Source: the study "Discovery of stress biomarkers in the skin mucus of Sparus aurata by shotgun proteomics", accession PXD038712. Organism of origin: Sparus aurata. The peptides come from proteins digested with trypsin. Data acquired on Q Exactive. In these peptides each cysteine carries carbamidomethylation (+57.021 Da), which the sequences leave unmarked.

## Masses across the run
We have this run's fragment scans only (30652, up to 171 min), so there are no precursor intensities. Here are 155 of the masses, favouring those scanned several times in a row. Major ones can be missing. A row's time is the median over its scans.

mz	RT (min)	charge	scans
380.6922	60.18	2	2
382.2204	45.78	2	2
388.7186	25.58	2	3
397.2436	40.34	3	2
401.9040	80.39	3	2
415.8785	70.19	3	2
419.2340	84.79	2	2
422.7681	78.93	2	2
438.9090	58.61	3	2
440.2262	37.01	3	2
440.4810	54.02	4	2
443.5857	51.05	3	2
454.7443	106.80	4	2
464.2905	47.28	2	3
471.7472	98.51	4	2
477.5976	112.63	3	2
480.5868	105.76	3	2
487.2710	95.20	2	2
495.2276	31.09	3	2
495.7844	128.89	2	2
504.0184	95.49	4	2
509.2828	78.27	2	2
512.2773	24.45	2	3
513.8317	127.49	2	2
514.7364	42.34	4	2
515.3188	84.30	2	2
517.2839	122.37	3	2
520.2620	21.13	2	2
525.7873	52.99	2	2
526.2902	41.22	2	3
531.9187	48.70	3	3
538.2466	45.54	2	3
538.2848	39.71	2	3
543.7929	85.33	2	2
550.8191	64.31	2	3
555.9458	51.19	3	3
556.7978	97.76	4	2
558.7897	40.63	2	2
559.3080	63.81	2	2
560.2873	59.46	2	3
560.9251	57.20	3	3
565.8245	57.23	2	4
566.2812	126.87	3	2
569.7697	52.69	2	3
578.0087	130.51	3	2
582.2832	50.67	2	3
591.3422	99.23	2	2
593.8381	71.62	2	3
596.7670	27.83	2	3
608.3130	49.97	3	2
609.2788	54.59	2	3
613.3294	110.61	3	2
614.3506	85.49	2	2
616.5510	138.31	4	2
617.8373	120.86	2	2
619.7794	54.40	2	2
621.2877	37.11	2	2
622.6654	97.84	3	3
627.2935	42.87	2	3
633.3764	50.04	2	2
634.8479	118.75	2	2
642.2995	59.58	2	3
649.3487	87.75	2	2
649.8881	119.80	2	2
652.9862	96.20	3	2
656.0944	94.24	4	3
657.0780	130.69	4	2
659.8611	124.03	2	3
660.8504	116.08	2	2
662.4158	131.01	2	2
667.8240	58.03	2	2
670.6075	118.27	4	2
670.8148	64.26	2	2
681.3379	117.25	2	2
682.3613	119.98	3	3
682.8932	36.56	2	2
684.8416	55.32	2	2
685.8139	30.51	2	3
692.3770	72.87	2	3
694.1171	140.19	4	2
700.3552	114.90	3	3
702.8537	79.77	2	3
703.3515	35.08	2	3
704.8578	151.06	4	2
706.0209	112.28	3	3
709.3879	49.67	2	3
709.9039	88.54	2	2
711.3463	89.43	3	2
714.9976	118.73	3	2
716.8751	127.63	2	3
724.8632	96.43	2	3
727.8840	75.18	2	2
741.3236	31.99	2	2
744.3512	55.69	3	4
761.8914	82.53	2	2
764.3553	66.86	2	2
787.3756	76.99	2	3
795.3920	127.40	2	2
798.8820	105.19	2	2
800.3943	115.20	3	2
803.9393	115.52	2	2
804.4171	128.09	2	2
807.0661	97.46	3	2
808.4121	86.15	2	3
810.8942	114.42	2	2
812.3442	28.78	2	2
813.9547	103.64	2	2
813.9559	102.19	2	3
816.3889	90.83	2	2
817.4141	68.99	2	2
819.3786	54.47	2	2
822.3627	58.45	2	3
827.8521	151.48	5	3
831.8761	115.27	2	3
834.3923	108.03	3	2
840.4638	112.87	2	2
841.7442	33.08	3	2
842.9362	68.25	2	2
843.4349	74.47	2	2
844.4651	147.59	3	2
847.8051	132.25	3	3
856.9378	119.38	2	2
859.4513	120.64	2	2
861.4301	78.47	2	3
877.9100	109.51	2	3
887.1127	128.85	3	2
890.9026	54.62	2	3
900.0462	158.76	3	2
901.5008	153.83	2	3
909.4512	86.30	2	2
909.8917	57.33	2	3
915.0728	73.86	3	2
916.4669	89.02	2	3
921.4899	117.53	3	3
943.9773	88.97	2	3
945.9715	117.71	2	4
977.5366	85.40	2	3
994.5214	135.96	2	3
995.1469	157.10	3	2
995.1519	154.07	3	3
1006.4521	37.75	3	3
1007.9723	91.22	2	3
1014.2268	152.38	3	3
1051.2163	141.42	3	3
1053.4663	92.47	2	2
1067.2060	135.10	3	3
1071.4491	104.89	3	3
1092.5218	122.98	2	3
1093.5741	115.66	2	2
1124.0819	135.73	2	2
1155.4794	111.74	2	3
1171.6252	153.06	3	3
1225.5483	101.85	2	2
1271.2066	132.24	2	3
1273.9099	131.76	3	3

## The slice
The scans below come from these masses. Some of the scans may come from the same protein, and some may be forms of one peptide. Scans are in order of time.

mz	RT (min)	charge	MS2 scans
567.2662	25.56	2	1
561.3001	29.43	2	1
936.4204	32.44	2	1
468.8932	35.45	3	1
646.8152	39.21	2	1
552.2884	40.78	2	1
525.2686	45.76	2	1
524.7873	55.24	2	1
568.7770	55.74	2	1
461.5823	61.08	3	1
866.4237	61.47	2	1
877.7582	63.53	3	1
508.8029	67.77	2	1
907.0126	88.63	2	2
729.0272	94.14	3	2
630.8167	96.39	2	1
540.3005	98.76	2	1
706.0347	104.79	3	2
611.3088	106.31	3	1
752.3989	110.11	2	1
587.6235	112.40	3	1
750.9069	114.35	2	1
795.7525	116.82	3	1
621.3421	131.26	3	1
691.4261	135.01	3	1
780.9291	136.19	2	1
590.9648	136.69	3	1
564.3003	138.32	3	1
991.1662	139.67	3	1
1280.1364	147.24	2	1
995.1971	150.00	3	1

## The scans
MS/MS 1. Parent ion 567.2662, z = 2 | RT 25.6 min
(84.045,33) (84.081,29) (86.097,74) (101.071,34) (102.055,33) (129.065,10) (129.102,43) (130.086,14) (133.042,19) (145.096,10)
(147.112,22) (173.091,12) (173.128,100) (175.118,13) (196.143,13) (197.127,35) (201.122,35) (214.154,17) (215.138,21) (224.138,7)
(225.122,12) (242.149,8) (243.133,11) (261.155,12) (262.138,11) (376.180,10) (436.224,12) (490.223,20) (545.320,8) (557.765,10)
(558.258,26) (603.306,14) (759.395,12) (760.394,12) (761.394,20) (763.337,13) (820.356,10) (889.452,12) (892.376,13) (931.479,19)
Proposed peptide: QLECLNNDK
Probability: 0.99
Lower-ranked matches: n/a
Peak annotations:
E-H2O immonium: 84.045
K-NH3 immonium: 84.081
L/I immonium: 86.097
a1: 101.071
E immonium: 102.055
y1-H2O: 129.102
y1-NH3: 130.086
C(cam) immonium: 133.042
y1: 147.112
a2: 214.154
b2-H2O: 224.138
b2-NH3: 225.122
b2: 242.149
y2: 262.138
y3: 376.180
y4: 490.223
precursor-H2O++: 558.258
y5: 603.306
y6: 763.337
y7: 892.376

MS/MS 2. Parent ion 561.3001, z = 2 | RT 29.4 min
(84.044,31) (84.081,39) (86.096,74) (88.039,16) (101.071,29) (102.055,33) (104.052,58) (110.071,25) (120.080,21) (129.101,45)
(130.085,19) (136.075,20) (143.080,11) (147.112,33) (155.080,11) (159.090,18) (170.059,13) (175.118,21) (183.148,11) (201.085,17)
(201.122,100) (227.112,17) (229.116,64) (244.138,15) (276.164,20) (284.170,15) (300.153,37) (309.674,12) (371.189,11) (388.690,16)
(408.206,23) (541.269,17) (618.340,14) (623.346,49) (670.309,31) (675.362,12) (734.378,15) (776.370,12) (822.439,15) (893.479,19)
Proposed peptide: DLAAQPELHK
Probability: 0.99
Lower-ranked matches: n/a
Peak annotations:
E-H2O immonium: 84.044
K-NH3 immonium: 84.081
L/I immonium: 86.096
a1: 88.039
Q immonium: 101.071
E immonium: 102.055
H immonium: 110.071
y1-H2O: 129.101
y1-NH3: 130.085
int. AA: 143.080
y1: 147.112
a2: 201.122
b2: 229.116
y2: 284.170
b3: 300.153
b4: 371.189
y5: 623.346
y6-NH3: 734.378
y7: 822.439
y8: 893.479

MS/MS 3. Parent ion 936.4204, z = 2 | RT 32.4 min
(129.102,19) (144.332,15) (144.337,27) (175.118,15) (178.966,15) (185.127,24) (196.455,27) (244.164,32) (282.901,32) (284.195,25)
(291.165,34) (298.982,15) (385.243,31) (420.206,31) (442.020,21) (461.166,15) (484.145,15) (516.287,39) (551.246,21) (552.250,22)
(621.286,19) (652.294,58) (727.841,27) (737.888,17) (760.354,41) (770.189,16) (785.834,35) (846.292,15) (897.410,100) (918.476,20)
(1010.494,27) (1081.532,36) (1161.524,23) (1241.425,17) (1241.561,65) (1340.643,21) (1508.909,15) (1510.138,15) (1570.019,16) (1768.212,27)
Proposed peptide: GSASDNVCAIHEDAAQAR
Probability: 0.99
Lower-ranked matches: n/a
Peak annotations:
y1: 175.118
y5: 516.287
y11++: 621.286
y13++: 727.841
y7: 760.354
y8: 897.410
y9: 1010.494
y10: 1081.532
y11: 1241.561
y12: 1340.643

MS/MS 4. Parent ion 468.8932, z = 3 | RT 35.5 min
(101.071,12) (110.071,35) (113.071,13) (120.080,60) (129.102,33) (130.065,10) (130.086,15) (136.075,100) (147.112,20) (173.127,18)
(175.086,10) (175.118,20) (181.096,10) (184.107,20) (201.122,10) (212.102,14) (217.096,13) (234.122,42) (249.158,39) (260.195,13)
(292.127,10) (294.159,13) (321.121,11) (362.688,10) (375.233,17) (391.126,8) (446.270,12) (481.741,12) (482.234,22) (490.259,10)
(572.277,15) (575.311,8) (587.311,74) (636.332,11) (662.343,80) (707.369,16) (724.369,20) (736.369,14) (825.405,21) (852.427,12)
Proposed peptide: NFYQQHPDVTR
Probability: 0.99
Lower-ranked matches: n/a
Peak annotations:
Q immonium: 101.071
H immonium: 110.071
F immonium: 120.080
Y immonium: 136.075
int. VT-CO: 173.127
y1: 175.118
int. VT: 201.122
a2: 234.122
int. YQ: 292.127
y5++: 294.159
y6++: 362.688
y3: 375.233
y8-H2O++: 481.741
y8-NH3++: 482.234
y4: 490.259
y9++: 572.277
y5: 587.311
y6: 724.369
y7: 852.427
Further peaks fit a co-eluting peptide: LYSESLAR/2 at m/z 469.75, with y4 446.270, y5 575.311, y6 662.343, y7 825.405

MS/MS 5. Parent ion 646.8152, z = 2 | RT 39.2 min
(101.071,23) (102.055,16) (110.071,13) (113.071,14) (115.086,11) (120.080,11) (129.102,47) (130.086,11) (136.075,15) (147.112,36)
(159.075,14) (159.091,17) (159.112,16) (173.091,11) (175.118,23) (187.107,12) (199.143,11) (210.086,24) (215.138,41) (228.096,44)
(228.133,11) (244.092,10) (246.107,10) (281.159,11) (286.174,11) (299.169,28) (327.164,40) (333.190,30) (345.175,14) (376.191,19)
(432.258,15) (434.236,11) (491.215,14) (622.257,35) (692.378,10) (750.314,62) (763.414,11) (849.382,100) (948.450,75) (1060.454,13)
Proposed peptide: GTSVVVQMDNSR
Probability: 0.99
Lower-ranked matches: n/a
Peak annotations:
Q immonium: 101.071
b2: 159.075
int. SV-CO: 159.112
y1: 175.118
int. SV: 187.107
int. VV: 199.143
b3-H2O: 228.096
int. VQ: 228.133
b3: 246.107
int. SVV: 286.174
b4-H2O: 327.164
b4: 345.175
y3: 376.191
y4: 491.215
y5: 622.257
y6: 750.314
y7: 849.382
y8: 948.450

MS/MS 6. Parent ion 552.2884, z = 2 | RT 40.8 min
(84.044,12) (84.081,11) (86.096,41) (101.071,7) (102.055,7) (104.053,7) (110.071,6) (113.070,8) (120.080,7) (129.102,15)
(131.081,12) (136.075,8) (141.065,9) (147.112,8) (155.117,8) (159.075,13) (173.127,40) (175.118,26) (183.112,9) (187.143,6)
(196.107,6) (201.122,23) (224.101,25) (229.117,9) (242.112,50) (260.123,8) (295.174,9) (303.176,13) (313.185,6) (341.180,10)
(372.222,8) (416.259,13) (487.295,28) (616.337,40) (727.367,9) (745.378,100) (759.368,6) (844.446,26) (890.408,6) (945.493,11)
Proposed peptide: GTTVEEALQR
Probability: 0.99
Lower-ranked matches: n/a
Peak annotations:
E-H2O immonium: 84.044
L/I immonium: 86.096
Q immonium: 101.071
E immonium: 102.055
a2: 131.081
b2-H2O: 141.065
b2: 159.075
int. TV-CO: 173.127
y1: 175.118
int. TV-H2O: 183.112
int. TV: 201.122
int. VE: 229.117
b3-H2O: 242.112
b3: 260.123
y2: 303.176
int. ALQ: 313.185
b4-H2O: 341.180
y3: 416.259
y4: 487.295
y5: 616.337
y6-H2O: 727.367
y6: 745.378
y7: 844.446
y8: 945.493

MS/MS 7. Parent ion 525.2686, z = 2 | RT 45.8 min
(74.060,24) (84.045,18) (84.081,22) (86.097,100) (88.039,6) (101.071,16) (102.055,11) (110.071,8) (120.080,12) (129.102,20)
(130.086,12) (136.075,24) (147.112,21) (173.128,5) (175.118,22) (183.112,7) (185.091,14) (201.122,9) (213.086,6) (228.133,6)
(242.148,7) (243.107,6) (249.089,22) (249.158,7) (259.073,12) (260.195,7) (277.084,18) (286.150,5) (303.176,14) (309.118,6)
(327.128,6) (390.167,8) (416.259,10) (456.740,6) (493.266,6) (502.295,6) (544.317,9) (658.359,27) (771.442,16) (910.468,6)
Proposed peptide: M(ox)ESALNQLK
Probability: 0.99
Lower-ranked matches: n/a
Peak annotations:
E-H2O immonium: 84.045
K-NH3 immonium: 84.081
L/I immonium: 86.097
Q immonium: 101.071
E immonium: 102.055
y1-H2O: 129.102
y1-NH3: 130.086
y1: 147.112
b2-CH4SO: 213.086
a2: 249.089
b2-H2O: 259.073
y2: 260.195
b2: 277.084
precursor-CH4SO++: 493.266
y4: 502.295

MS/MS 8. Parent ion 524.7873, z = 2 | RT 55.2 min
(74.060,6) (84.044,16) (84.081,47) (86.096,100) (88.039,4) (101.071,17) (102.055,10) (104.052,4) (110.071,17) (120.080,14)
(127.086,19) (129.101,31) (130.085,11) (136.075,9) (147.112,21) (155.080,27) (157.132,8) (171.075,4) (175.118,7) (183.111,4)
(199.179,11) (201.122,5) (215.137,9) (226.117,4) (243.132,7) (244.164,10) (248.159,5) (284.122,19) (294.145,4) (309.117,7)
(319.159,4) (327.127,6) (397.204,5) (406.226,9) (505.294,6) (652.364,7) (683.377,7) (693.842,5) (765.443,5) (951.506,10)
Proposed peptide: PGELFVGTTK
Probability: 0.99
Lower-ranked matches: n/a
Peak annotations:
T immonium: 74.060
E-H2O immonium: 84.044
K-NH3 immonium: 84.081
L/I immonium: 86.096
E immonium: 102.055
F immonium: 120.080
a2: 127.086
y1-H2O: 129.101
y1-NH3: 130.085
y1: 147.112
b2: 155.080
int. EL-CO: 215.137
int. EL: 243.132
y2: 248.159
b3: 284.122
b4: 397.204
y4: 406.226
y5: 505.294
y6: 652.364
y7: 765.443
y9: 951.506

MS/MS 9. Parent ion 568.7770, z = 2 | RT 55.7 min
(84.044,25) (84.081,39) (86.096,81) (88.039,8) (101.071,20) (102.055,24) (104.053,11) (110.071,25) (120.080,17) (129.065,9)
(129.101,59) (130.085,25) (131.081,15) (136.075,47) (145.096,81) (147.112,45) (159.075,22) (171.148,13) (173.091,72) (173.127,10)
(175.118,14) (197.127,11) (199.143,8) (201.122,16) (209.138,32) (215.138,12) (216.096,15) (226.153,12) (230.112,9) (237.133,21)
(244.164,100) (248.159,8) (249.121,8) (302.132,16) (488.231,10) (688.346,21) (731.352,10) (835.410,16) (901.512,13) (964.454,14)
Proposed peptide: TAEFSIEDPK
Probability: 0.99
Lower-ranked matches: n/a
Peak annotations:
E-H2O immonium: 84.044
K-NH3 immonium: 84.081
L/I immonium: 86.096
D immonium: 88.039
E immonium: 102.055
F immonium: 120.080
y1-H2O: 129.101
y1-NH3: 130.085
a2: 145.096
y1: 147.112
b2: 173.091
int. SI-CO: 173.127
int. SI: 201.122
y2-H2O: 226.153
y2: 244.164
b3: 302.132
y4: 488.231
y6: 688.346
y7: 835.410
y8: 964.454

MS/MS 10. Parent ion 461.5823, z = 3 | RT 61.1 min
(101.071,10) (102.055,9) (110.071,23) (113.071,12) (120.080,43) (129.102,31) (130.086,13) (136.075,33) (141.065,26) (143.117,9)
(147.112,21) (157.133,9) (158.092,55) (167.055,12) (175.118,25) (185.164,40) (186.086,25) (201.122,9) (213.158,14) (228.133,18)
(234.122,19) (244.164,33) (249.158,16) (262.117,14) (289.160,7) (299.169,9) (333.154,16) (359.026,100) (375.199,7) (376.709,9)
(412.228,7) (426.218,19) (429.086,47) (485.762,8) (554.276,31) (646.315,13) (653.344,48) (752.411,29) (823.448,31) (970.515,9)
Proposed peptide: NALNFAVVQHNR
Probability: 0.99
Lower-ranked matches: n/a
Peak annotations:
Q immonium: 101.071
H immonium: 110.071
F immonium: 120.080
a2: 158.092
y1: 175.118
b2: 186.086
int. LN: 228.133
int. NF-CO: 234.122
int. NF: 262.117
y2: 289.160
b3: 299.169
int. NFA: 333.154
int. LNF: 375.199
y6++: 376.709
y7++: 412.228
y3: 426.218
y8++: 485.762
y4: 554.276
y5: 653.344
y6: 752.411
y7: 823.448
y8: 970.515

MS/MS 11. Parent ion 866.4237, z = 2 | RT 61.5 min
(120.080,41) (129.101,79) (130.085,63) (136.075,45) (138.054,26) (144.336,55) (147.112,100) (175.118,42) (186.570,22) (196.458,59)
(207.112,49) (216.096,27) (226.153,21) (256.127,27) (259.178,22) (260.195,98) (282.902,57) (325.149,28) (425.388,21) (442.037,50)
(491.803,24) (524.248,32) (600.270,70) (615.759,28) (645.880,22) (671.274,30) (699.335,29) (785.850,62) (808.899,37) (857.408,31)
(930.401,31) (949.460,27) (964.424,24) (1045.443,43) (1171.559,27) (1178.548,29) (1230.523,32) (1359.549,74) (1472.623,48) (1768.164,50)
Proposed peptide: DRVNDVCANGEELIK
Probability: 0.99
Lower-ranked matches: n/a
Peak annotations:
y1-H2O: 129.101
y1-NH3: 130.085
y1: 147.112
y2: 260.195
b5: 600.270
b11++: 615.759
b12-H2O++: 671.274
b6: 699.335
y14++: 808.899
precursor-H2O++: 857.408
b8: 930.401
b11: 1230.523
b12: 1359.549
b13: 1472.623

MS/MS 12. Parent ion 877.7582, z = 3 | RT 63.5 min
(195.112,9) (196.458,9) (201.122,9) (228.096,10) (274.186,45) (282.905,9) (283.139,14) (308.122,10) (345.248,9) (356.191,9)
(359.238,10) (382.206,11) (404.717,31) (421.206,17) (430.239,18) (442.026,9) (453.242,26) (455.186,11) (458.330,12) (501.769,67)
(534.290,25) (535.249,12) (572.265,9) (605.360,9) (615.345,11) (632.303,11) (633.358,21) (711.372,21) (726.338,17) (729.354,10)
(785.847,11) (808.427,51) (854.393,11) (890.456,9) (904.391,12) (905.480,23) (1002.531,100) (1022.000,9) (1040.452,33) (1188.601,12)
Proposed peptide: SASSASVPGQVSAADQGEPPPPPQDVR
Probability: 0.90
Lower-ranked matches: n/a
Peak annotations:
y3++: 195.112
b3-H2O: 228.096
y2: 274.186
int. PGQ: 283.139
y6++: 356.191
int. VPGQ: 382.206
y7++: 404.717
int. EPPP: 421.206
y8++: 453.242
y9++: 501.769
int. PPPQD: 535.249
b7-H2O: 572.265
int. PPPPQD: 632.303
y6: 711.372
b9-H2O: 726.338
y7: 808.427
b10-H2O: 854.393
y8: 905.480
y9: 1002.531
y11: 1188.601

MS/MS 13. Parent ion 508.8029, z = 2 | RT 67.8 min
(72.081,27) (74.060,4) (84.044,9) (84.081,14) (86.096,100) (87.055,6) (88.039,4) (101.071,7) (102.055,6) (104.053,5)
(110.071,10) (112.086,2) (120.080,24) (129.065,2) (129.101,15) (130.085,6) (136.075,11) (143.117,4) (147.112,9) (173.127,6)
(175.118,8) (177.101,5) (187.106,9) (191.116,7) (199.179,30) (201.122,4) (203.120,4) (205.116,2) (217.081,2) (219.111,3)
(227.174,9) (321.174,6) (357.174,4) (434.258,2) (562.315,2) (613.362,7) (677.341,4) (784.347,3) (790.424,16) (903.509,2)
Proposed peptide: IILDQLSSK
Probability: 0.99
Lower-ranked matches: n/a
Peak annotations:
Q-NH3 immonium: 84.044
K-NH3 immonium: 84.081
L/I immonium: 86.096
D immonium: 88.039
Q immonium: 101.071
y1-H2O: 129.101
y1-NH3: 130.085
y1: 147.112
int. LS-CO: 173.127
a2: 199.179
int. LS: 201.122
b2: 227.174
y3: 321.174
int. LDQ: 357.174
y4: 434.258
y5: 562.315
y6: 677.341
y7: 790.424
y8: 903.509

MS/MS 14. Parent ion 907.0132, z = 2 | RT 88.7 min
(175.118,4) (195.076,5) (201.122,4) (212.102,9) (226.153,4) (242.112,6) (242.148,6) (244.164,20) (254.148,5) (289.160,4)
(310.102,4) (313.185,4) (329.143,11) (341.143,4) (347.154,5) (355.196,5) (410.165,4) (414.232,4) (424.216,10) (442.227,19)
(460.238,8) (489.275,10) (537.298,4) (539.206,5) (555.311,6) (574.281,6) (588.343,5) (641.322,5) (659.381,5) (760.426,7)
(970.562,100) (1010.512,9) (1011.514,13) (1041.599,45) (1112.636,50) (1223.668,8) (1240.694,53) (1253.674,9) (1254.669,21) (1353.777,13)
Proposed peptide: ISTGTIQAAPITAVTVNR
Probability: 0.99
Lower-ranked matches: n/a
Peak annotations:
y1: 175.118
b2: 201.122
int. IQ: 242.148
y2: 289.160
int. IQA: 313.185
int. STGT: 347.154
int. TIQA: 414.232
b5-H2O: 442.227
b5: 460.238
y4: 489.275
b6-H2O: 555.311
y5: 588.343
y6: 659.381
y7: 760.426
y9: 970.562
y10: 1041.599
y11: 1112.636
y12-NH3: 1223.668
y12: 1240.694
y13: 1353.777

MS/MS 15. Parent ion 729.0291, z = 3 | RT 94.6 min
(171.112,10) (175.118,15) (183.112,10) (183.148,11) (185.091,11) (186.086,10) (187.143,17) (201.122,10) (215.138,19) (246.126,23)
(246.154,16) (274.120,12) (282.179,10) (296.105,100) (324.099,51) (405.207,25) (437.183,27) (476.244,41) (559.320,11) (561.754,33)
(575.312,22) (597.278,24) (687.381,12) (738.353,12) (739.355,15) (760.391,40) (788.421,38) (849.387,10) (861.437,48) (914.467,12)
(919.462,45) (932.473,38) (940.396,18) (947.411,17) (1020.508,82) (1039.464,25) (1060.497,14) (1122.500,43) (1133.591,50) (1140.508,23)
Proposed peptide: CLSVHPDMVTIATGQVAGNSK
Probability: 0.99
Lower-ranked matches: n/a
Peak annotations:
int. VA: 171.112
int. LS-H2O: 183.112
int. GQ: 186.086
int. TI-CO: 187.143
int. LS: 201.122
int. TI: 215.138
a2: 246.126
b2: 274.120
y4: 405.207
y5: 476.244
b10-H2O++: 561.754
y6: 575.312
b5: 597.278
y8: 760.391
y9: 861.437
y10-H2O: 914.467
y10: 932.473
b8: 940.396
b9: 1039.464
b10-H2O: 1122.500
b10: 1140.508

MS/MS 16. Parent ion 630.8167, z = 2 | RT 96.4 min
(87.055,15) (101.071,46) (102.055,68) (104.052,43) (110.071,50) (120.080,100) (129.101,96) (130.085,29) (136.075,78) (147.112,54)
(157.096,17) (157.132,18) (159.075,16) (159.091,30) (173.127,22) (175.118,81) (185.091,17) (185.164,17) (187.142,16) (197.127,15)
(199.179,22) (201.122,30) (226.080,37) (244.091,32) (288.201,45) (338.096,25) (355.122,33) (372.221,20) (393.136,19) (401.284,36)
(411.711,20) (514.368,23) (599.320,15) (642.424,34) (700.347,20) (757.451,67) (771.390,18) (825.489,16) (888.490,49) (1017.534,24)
Proposed peptide: ENEMDQLILR
Probability: 0.99
Lower-ranked matches: n/a
Peak annotations:
N immonium: 87.055
Q immonium: 101.071
a1: 102.055
M immonium: 104.052
y1: 175.118
b2-H2O: 226.080
b2: 244.091
y2: 288.201
b3-H2O: 355.122
y3: 401.284
y4: 514.368
y5: 642.424
y6: 757.451
y7: 888.490
y8: 1017.534

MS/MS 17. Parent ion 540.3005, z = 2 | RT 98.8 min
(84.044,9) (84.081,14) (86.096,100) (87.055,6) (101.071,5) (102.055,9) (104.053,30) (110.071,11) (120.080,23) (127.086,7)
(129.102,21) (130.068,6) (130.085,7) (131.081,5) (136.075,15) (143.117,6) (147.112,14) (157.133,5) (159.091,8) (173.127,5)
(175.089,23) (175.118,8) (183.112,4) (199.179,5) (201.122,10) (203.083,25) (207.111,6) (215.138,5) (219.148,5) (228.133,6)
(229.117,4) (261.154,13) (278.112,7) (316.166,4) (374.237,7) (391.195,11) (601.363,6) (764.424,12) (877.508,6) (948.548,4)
Proposed peptide: MAIYNILNK
Probability: 0.99
Lower-ranked matches: n/a
Peak annotations:
K-NH3 immonium: 84.081
L/I immonium: 86.096
N immonium: 87.055
M immonium: 104.053
y1-H2O: 129.102
y1-NH3: 130.085
Y immonium: 136.075
y1: 147.112
a2: 175.089
b2: 203.083
int. NI: 228.133
y2: 261.154
int. YN: 278.112
b3: 316.166
y3: 374.237
int. IYN: 391.195
y5: 601.363
y6: 764.424
y7: 877.508
y8: 948.548

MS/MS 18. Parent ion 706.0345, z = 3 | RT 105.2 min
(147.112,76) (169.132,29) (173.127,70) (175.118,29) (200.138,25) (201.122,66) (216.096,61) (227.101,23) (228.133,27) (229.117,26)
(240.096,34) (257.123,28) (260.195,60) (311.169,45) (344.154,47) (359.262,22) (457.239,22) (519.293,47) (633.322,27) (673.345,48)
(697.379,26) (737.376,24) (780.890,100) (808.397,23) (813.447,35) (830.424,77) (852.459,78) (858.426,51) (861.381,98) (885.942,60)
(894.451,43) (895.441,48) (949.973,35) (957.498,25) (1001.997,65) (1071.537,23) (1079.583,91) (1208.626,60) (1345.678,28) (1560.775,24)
Proposed peptide: ISQQVSGAHEGGIFSVCVLK
Probability: 0.99
Lower-ranked matches: n/a
Peak annotations:
y1: 147.112
a2: 173.127
int. QV-CO: 200.138
b2: 201.122
int. SQ: 216.096
int. QV: 228.133
int. QQ: 257.123
y2: 260.195
b3-H2O: 311.169
int. SQQ: 344.154
y3: 359.262
b4: 457.239
y4: 519.293
y12++: 673.345
y14++: 737.376
y15++: 780.890
y16++: 830.424
y7: 852.459
y17-NH3++: 885.942
y17++: 894.451
y18-NH3++: 949.973
y19++: 1001.997
y10: 1079.583
y11: 1208.626
y12: 1345.678
y15: 1560.775

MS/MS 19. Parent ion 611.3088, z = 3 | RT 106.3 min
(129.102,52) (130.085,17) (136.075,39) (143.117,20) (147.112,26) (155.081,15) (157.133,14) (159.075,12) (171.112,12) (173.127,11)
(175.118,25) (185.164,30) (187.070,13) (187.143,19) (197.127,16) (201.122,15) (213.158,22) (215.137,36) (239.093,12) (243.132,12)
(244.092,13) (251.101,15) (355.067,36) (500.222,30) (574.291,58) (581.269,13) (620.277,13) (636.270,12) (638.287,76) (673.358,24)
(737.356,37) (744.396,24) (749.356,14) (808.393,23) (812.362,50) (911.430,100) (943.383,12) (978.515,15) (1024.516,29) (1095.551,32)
Proposed peptide: SAGFHPSGAVLAVGTM(ox)TGR
Probability: 0.99
Lower-ranked matches: n/a
Peak annotations:
int. AV-CO: 143.117
b2: 159.075
int. AV: 171.112
y1: 175.118
int. VL-CO: 185.164
int. VL: 213.158
b5: 500.222
y6-CH4SO: 574.291
y5: 581.269
y6-H2O: 620.277
y6: 638.287
y7-CH4SO: 673.358
y7: 737.356
y8-CH4SO: 744.396
y8: 808.393
b9: 812.362
b10: 911.430
b11: 1024.516
b12: 1095.551

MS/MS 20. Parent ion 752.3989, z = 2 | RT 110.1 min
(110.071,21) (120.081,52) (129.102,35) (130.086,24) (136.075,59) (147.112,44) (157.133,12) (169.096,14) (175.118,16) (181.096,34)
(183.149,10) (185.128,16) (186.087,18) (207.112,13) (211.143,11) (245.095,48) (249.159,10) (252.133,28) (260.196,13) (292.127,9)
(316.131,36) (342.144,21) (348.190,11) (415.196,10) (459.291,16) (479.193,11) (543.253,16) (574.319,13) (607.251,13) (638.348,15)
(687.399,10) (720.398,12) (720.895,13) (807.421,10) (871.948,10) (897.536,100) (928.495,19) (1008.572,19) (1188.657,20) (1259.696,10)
Proposed peptide: M(ox)PAYQPLLDQAIK
Probability: 0.99
Lower-ranked matches: n/a
Peak annotations:
y1-H2O: 129.102
y1-NH3: 130.086
Y immonium: 136.075
y1: 147.112
int. AI-CO: 157.133
int. PA: 169.096
b2-CH4SO: 181.096
int. PL-CO: 183.149
int. AI: 185.128
int. PL: 211.143
b2: 245.095
b3-CH4SO: 252.133
y2: 260.196
int. YQ: 292.127
b3: 316.131
b4-CH4SO: 415.196
y4: 459.291
b4: 479.193
b5-CH4SO: 543.253
y5: 574.319
b5: 607.251
int. PLLDQA: 638.348
y6: 687.399
precursor-CH4SO++: 720.398
precursor-CH4SO++ M+1: 720.895
y8: 897.536
y9-NH3: 1008.572
y10: 1188.657
y11: 1259.696

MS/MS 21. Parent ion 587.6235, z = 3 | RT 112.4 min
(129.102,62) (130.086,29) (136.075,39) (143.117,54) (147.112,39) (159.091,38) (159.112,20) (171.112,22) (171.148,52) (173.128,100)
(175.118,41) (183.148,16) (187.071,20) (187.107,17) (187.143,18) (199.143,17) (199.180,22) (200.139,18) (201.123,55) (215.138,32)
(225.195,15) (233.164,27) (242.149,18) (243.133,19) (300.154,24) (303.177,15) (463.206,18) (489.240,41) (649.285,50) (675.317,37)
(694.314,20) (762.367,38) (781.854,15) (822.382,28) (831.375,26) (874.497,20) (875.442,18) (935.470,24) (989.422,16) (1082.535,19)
Proposed peptide: VVNNDHFLFWGEAGR
Probability: 0.99
Lower-ranked matches: n/a
Peak annotations:
W immonium: 159.091
a2: 171.148
y1: 175.118
b2: 199.143
y3: 303.177
y5: 489.240
y6: 675.317
y13++: 781.854
y7: 822.382
y8: 935.470
y9: 1082.535

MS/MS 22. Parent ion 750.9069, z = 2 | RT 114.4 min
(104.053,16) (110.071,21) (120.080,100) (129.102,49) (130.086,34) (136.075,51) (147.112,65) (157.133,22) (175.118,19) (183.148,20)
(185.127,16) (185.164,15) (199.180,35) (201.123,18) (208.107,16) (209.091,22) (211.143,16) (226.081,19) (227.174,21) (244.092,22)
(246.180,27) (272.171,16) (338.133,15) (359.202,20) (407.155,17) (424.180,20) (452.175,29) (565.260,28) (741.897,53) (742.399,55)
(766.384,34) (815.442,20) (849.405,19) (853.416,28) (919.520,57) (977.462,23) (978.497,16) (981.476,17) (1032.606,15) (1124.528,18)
Proposed peptide: QPENLGLDQFIVK
Probability: 0.90
Lower-ranked matches: n/a
Peak annotations:
F immonium: 120.080
y1-H2O: 129.102
y1-NH3: 130.086
y1: 147.112
b2-H2O: 208.107
b2-NH3: 209.091
int. EN-H2O: 226.081
int. EN: 244.092
y2: 246.180
b3-NH3: 338.133
b4-NH3: 452.175
b5-NH3: 565.260
precursor-H2O++: 741.897
precursor-NH3++: 742.399
b8-H2O: 849.405
y8: 919.520
b9-H2O: 977.462
y9: 1032.606
b10-H2O: 1124.528

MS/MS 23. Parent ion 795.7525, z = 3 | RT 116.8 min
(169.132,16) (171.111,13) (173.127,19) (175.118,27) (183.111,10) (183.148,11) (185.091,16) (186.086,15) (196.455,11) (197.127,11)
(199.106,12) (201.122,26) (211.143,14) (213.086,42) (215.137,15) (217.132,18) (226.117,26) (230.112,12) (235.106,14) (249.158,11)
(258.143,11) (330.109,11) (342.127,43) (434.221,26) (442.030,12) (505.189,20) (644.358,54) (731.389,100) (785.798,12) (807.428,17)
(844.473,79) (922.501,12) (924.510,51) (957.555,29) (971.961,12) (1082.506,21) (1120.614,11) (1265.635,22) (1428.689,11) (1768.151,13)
Proposed peptide: SKPQPSISVPDEYLISPITGEK
Probability: 0.90
Lower-ranked matches: n/a
Peak annotations:
int. VP-CO: 169.132
int. SI-CO: 173.127
int. SI-H2O: 183.111
int. PI-CO: 183.148
int. PS: 185.091
int. VP: 197.127
b2-NH3: 199.106
int. SI: 201.122
int. PI: 211.143
int. PD: 213.086
int. IT: 215.137
int. PQ: 226.117
y2-H2O: 258.143
int. PDE: 342.127
y4: 434.221
int. PDEY: 505.189
y6: 644.358
y7: 731.389
b8-H2O: 807.428
y8: 844.473
b9: 924.510
y9: 957.555
y10: 1120.614
b12: 1265.635
b13: 1428.689

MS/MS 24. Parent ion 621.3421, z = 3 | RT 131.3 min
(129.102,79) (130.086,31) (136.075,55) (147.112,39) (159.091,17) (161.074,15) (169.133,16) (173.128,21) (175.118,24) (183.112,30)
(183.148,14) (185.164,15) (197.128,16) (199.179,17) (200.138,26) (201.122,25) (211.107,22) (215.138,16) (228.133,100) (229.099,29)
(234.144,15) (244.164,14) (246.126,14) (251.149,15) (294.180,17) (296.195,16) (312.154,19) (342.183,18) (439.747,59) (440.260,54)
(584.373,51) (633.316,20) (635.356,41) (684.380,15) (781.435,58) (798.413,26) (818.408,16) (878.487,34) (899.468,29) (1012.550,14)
Proposed peptide: LGPGQVITSMPPMIPAPR
Probability: 0.90
Lower-ranked matches: n/a
Peak annotations:
y1: 175.118
int. PMI: 342.183
y8++: 439.747
y4: 440.260
y6: 684.380
y7: 781.435
y8: 878.487

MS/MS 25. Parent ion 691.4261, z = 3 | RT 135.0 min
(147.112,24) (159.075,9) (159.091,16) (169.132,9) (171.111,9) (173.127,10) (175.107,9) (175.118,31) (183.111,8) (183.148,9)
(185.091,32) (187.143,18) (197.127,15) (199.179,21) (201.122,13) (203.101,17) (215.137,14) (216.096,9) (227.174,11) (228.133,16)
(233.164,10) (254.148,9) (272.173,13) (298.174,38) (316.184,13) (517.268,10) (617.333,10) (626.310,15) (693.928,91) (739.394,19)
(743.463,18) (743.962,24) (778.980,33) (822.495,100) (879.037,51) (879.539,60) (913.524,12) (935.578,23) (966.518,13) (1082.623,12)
Proposed peptide: TTLLSAVPVLPRPPVASVVR
Probability: 0.90
Lower-ranked matches: n/a
Peak annotations:
int. SA: 159.075
int. VP-CO: 169.132
int. AV: 171.111
int. LS-CO: 173.127
a2: 175.107
y1: 175.118
int. LS-H2O: 183.111
b2-H2O: 185.091
int. TL-CO: 187.143
int. VP: 197.127
int. LL-CO: 199.179
int. LS: 201.122
b2: 203.101
int. TL: 215.137
int. LL: 227.174
b3-H2O: 298.174
b3: 316.184
y13++: 693.928
y14++: 743.463
y14++ M+1: 743.962
y15++: 778.980
y16++: 822.495
y17++: 879.037
y17++ M+1: 879.539
y18++: 935.578

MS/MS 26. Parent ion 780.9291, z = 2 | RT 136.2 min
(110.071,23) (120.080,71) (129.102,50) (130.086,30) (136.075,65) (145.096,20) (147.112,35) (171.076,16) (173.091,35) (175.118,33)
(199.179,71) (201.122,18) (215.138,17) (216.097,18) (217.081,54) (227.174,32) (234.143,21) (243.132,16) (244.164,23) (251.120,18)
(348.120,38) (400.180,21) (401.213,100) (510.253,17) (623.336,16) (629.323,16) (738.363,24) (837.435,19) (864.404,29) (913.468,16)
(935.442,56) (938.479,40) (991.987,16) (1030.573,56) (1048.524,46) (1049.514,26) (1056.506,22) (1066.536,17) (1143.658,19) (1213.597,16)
Proposed peptide: TTNTLGEELTQLIK
Probability: 0.60
Lower-ranked matches: n/a
Peak annotations:
y1-H2O: 129.102
y1-NH3: 130.086
y1: 147.112
b4-H2O: 400.180
y9: 1030.573
y10: 1143.658
Further peaks fit a co-eluting peptide: TDMFQTVDLFESK/2 at m/z 780.87, with b2 217.081, y2 234.143, b3 348.120, y4 510.253, y5 623.336, y6 738.363, y7 837.435, y8 938.479, y9 1066.536

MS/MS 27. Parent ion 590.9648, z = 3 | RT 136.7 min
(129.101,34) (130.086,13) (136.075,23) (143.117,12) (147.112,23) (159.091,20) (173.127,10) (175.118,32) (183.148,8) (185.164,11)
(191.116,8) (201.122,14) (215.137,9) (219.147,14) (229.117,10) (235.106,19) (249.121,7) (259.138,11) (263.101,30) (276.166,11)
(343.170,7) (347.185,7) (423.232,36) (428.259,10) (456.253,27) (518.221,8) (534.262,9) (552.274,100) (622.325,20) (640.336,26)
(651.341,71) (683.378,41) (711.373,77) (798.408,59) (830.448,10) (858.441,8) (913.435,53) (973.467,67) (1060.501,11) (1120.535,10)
Proposed peptide: GRELPSAFDFVEFTR
Probability: 0.99
Lower-ranked matches: n/a
Peak annotations:
y1: 175.118
int. VE-CO: 201.122
int. VE: 229.117
int. FD-CO: 235.106
int. FT: 249.121
y2-NH3: 259.138
int. FD: 263.101
y2: 276.166
b3: 343.170
b7-H2O++: 347.185
y3: 423.232
a4: 428.259
b4: 456.253
int. PSAFD: 518.221
y4-H2O: 534.262
y4: 552.274
b6-H2O: 622.325
b6: 640.336
y5: 651.341
a7: 683.378
b7: 711.373
y6: 798.408
a8: 830.448
b8: 858.441
y7: 913.435
b9: 973.467
y8: 1060.501
b10: 1120.535

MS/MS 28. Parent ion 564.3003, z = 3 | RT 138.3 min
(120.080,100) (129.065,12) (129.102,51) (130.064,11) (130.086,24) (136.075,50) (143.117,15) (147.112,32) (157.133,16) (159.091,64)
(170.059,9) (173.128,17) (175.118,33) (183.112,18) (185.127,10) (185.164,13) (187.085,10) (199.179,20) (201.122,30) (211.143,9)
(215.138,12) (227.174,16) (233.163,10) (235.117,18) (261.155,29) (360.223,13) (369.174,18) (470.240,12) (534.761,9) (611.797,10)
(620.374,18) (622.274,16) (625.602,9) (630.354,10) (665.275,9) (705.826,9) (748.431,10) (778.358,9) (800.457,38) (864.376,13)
Proposed peptide: LSALDEQWQFLVNK
Probability: 0.90
Lower-ranked matches: n/a
Peak annotations:
F immonium: 120.080
y1-H2O: 129.102
y1-NH3: 130.086
y1: 147.112
int. AL-CO: 157.133
W immonium: 159.091
a2: 173.128
b2-H2O: 183.112
int. AL: 185.127
b2: 201.122
y2: 261.155
y3: 360.223
y5: 620.374
y6: 748.431

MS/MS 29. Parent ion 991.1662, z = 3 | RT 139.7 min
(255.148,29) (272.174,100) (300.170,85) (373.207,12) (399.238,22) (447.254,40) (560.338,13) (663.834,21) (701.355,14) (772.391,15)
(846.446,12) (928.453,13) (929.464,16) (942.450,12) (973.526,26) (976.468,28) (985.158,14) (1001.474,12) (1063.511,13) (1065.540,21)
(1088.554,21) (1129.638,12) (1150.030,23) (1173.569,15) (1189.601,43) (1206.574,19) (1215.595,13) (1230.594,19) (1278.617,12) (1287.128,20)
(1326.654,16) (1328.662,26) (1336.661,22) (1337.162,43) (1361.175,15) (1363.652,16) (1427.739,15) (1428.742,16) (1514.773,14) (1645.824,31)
Proposed peptide: WLVLDTDTRDLVSMHTDGNEIISNVK
Probability: 0.99
Lower-ranked matches: n/a
Peak annotations:
a2: 272.174
b2: 300.170
b3: 399.238
y4: 447.254
y5: 560.338
y12++: 663.834
y9: 973.526
precursor-H2O+++: 985.158
y10: 1088.554
b20++: 1150.030
y11: 1189.601
b21++: 1206.574
b10: 1215.595
y23-NH3++: 1278.617
y23++: 1287.128
y12: 1326.654
y24++: 1336.661
y24++ M+1: 1337.162
b24++: 1363.652
b12: 1427.739
b12 M+1: 1428.742
b13: 1514.773
b14: 1645.824

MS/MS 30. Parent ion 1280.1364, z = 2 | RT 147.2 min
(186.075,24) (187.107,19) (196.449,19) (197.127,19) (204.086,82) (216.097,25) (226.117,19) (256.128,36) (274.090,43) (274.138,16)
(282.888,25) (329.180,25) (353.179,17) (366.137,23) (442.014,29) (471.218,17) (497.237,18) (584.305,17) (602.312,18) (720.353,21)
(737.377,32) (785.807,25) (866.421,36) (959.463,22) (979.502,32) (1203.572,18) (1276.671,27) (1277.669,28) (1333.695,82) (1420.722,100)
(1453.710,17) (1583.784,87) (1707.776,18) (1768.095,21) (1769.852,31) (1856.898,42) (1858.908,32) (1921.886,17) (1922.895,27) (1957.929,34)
Proposed peptide: SSVSQLTSWYSGPSLLEQIDSFK
Probability: 0.99
Lower-ranked matches: n/a
Peak annotations:
int. SV: 187.107
int. SQ: 216.097
b3-H2O: 256.128
b3: 274.138
int. SQL: 329.180
b5-H2O: 471.218
b6-H2O: 584.305
b6: 602.312
y6-NH3: 720.353
y6: 737.377
y7: 866.421
y8: 979.502
y11: 1276.671
y11 M+1: 1277.669
y12: 1333.695
y13: 1420.722
y14: 1583.784
y15: 1769.852
y16: 1856.898
y17: 1957.929

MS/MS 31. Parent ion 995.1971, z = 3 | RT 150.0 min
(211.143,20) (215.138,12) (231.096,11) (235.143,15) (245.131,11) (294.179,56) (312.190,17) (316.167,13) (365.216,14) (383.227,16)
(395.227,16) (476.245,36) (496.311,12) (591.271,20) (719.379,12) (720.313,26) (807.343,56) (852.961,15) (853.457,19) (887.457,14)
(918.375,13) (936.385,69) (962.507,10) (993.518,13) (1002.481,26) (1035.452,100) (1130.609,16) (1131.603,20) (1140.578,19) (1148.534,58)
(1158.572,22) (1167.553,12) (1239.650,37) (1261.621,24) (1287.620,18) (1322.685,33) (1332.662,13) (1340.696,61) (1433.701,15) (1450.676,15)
Proposed peptide: IMALAVEHQFVTPLTALLVESEDATER
Probability: 0.90
Lower-ranked matches: n/a
Peak annotations:
int. PL: 211.143
int. LT: 215.138
int. TE: 231.096
b2: 245.131
int. TPL-H2O: 294.179
int. TPL: 312.190
b3: 316.167
int. PLTA: 383.227
y4: 476.245
int. PLTAL: 496.311
y5: 591.271
b13++: 719.379
y6: 720.313
y7: 807.343
b16-H2O++: 852.961
b16-H2O++ M+1: 853.457
y8-H2O: 918.375
y8: 936.385
b9: 993.518
y9: 1035.452
b10: 1140.578
y10: 1148.534
b11: 1239.650
y11: 1261.621
b12-H2O: 1322.685
y12: 1332.662
b12: 1340.696
y13: 1433.701

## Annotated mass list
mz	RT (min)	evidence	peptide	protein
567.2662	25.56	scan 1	QLECLNNDK	Intermediate filament protein ON3-like (A0A671YCQ4)
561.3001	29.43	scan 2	DLAAQPELHK	SACM1L
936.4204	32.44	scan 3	GSASDNVCAIHEDAAQAR	Cystatin-C-like (A0A671YRD3)
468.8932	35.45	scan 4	NFYQQHPDVTR	DDX5
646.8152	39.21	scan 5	GTSVVVQMDNSR	Intermediate filament protein ON3-like (A0A671YCQ4)
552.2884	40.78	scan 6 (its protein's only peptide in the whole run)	GTTVEEALQR	Serine protease (A0A671UFL1) (rests on one peptide)
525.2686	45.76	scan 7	M(ox)ESALNQLK	TALDO1
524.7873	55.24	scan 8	PGELFVGTTK	EML2
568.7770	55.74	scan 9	TAEFSIEDPK	Carcinoembryonic antigen-related cell adhesion molecule 20-like (A0A671TXM6)
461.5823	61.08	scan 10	NALNFAVVQHNR	Cystatin-C-like (A0A671YRD3)
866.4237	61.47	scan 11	DRVNDVCANGEELIK	SPTAN1
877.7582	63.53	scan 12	SASSASVPGQVSAADQGEPPPPPQDVR	NRDC
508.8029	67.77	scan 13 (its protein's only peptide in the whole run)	IILDQLSSK	ccl20l (rests on one peptide)
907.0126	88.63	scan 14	ISTGTIQAAPITAVTVNR	Intermediate filament protein ON3-like (A0A671YCQ4)
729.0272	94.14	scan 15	CLSVHPDMVTIATGQVAGNSK	EML2
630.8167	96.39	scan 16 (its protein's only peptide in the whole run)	ENEMDQLILR	DSC2 (rests on one peptide)
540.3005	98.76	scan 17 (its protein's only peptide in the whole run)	MAIYNILNK	Macro domain-containing protein (A0A671W6B3) (rests on one peptide)
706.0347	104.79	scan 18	ISQQVSGAHEGGIFSVCVLK	EML2
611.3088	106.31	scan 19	SAGFHPSGAVLAVGTM(ox)TGR	EML2
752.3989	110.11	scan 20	M(ox)PAYQPLLDQAIK	TALDO1
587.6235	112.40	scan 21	VVNNDHFLFWGEAGR	ARHGAP35
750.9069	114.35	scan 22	QPENLGLDQFIVK	MICU1
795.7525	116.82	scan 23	SKPQPSISVPDEYLISPITGEK	SF3A1
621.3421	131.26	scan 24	LGPGQVITSMPPMIPAPR	SF3A1
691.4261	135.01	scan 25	TTLLSAVPVLPRPPVASVVR	SF3A1
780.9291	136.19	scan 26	TTNTLGEELTQLIK (uncertain)	ITIH2, if the peptide is right
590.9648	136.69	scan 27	GRELPSAFDFVEFTR	SPTAN1
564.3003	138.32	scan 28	LSALDEQWQFLVNK	SPTAN1
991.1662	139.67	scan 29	WLVLDTDTRDLVSMHTDGNEIISNVK	EML2
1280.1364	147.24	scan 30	SSVSQLTSWYSGPSLLEQIDSFK	HBS1L
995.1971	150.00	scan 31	IMALAVEHQFVTPLTALLVESEDATER	ITIH2

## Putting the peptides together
- Scans 1, 5 and 14: 3 peptides of Intermediate filament protein ON3-like (LOC115585627, A0A671YCQ4). These scans cover residues 33-50, 130-138 and 221-232 of its 424 residues.
- Scans 3 and 10: 2 peptides of Cystatin-C-like (LOC115596309, A0A671YRD3). These scans cover residues 36-47 and 87-104 of its 129 residues.
- Scans 7 and 20: 2 peptides of Transaldolase (TALDO1, A0A671TRA6). These scans cover residues 12-20 and 56-68 of its 339 residues.
- Scans 8, 15, 18, 19 and 29: 5 peptides of EMAP like 2 (EML2, A0A671WED7). These scans cover residues 260-280, 435-454, 498-507 and 573-617 of its 799 residues.
- Scans 11, 27 and 28: 3 peptides of Spectrin alpha chain, non-erythrocytic 1 (SPTAN1, A0A671Y1M2). These scans cover residues 1621-1634, 1912-1926 and 2462-2476 of its 2481 residues.
- Scans 23, 24 and 25: 3 peptides of Splicing factor 3A subunit 1 (SF3A1, A0A671UT06). These scans cover residues 387-408 and 578-615 of its 783 residues.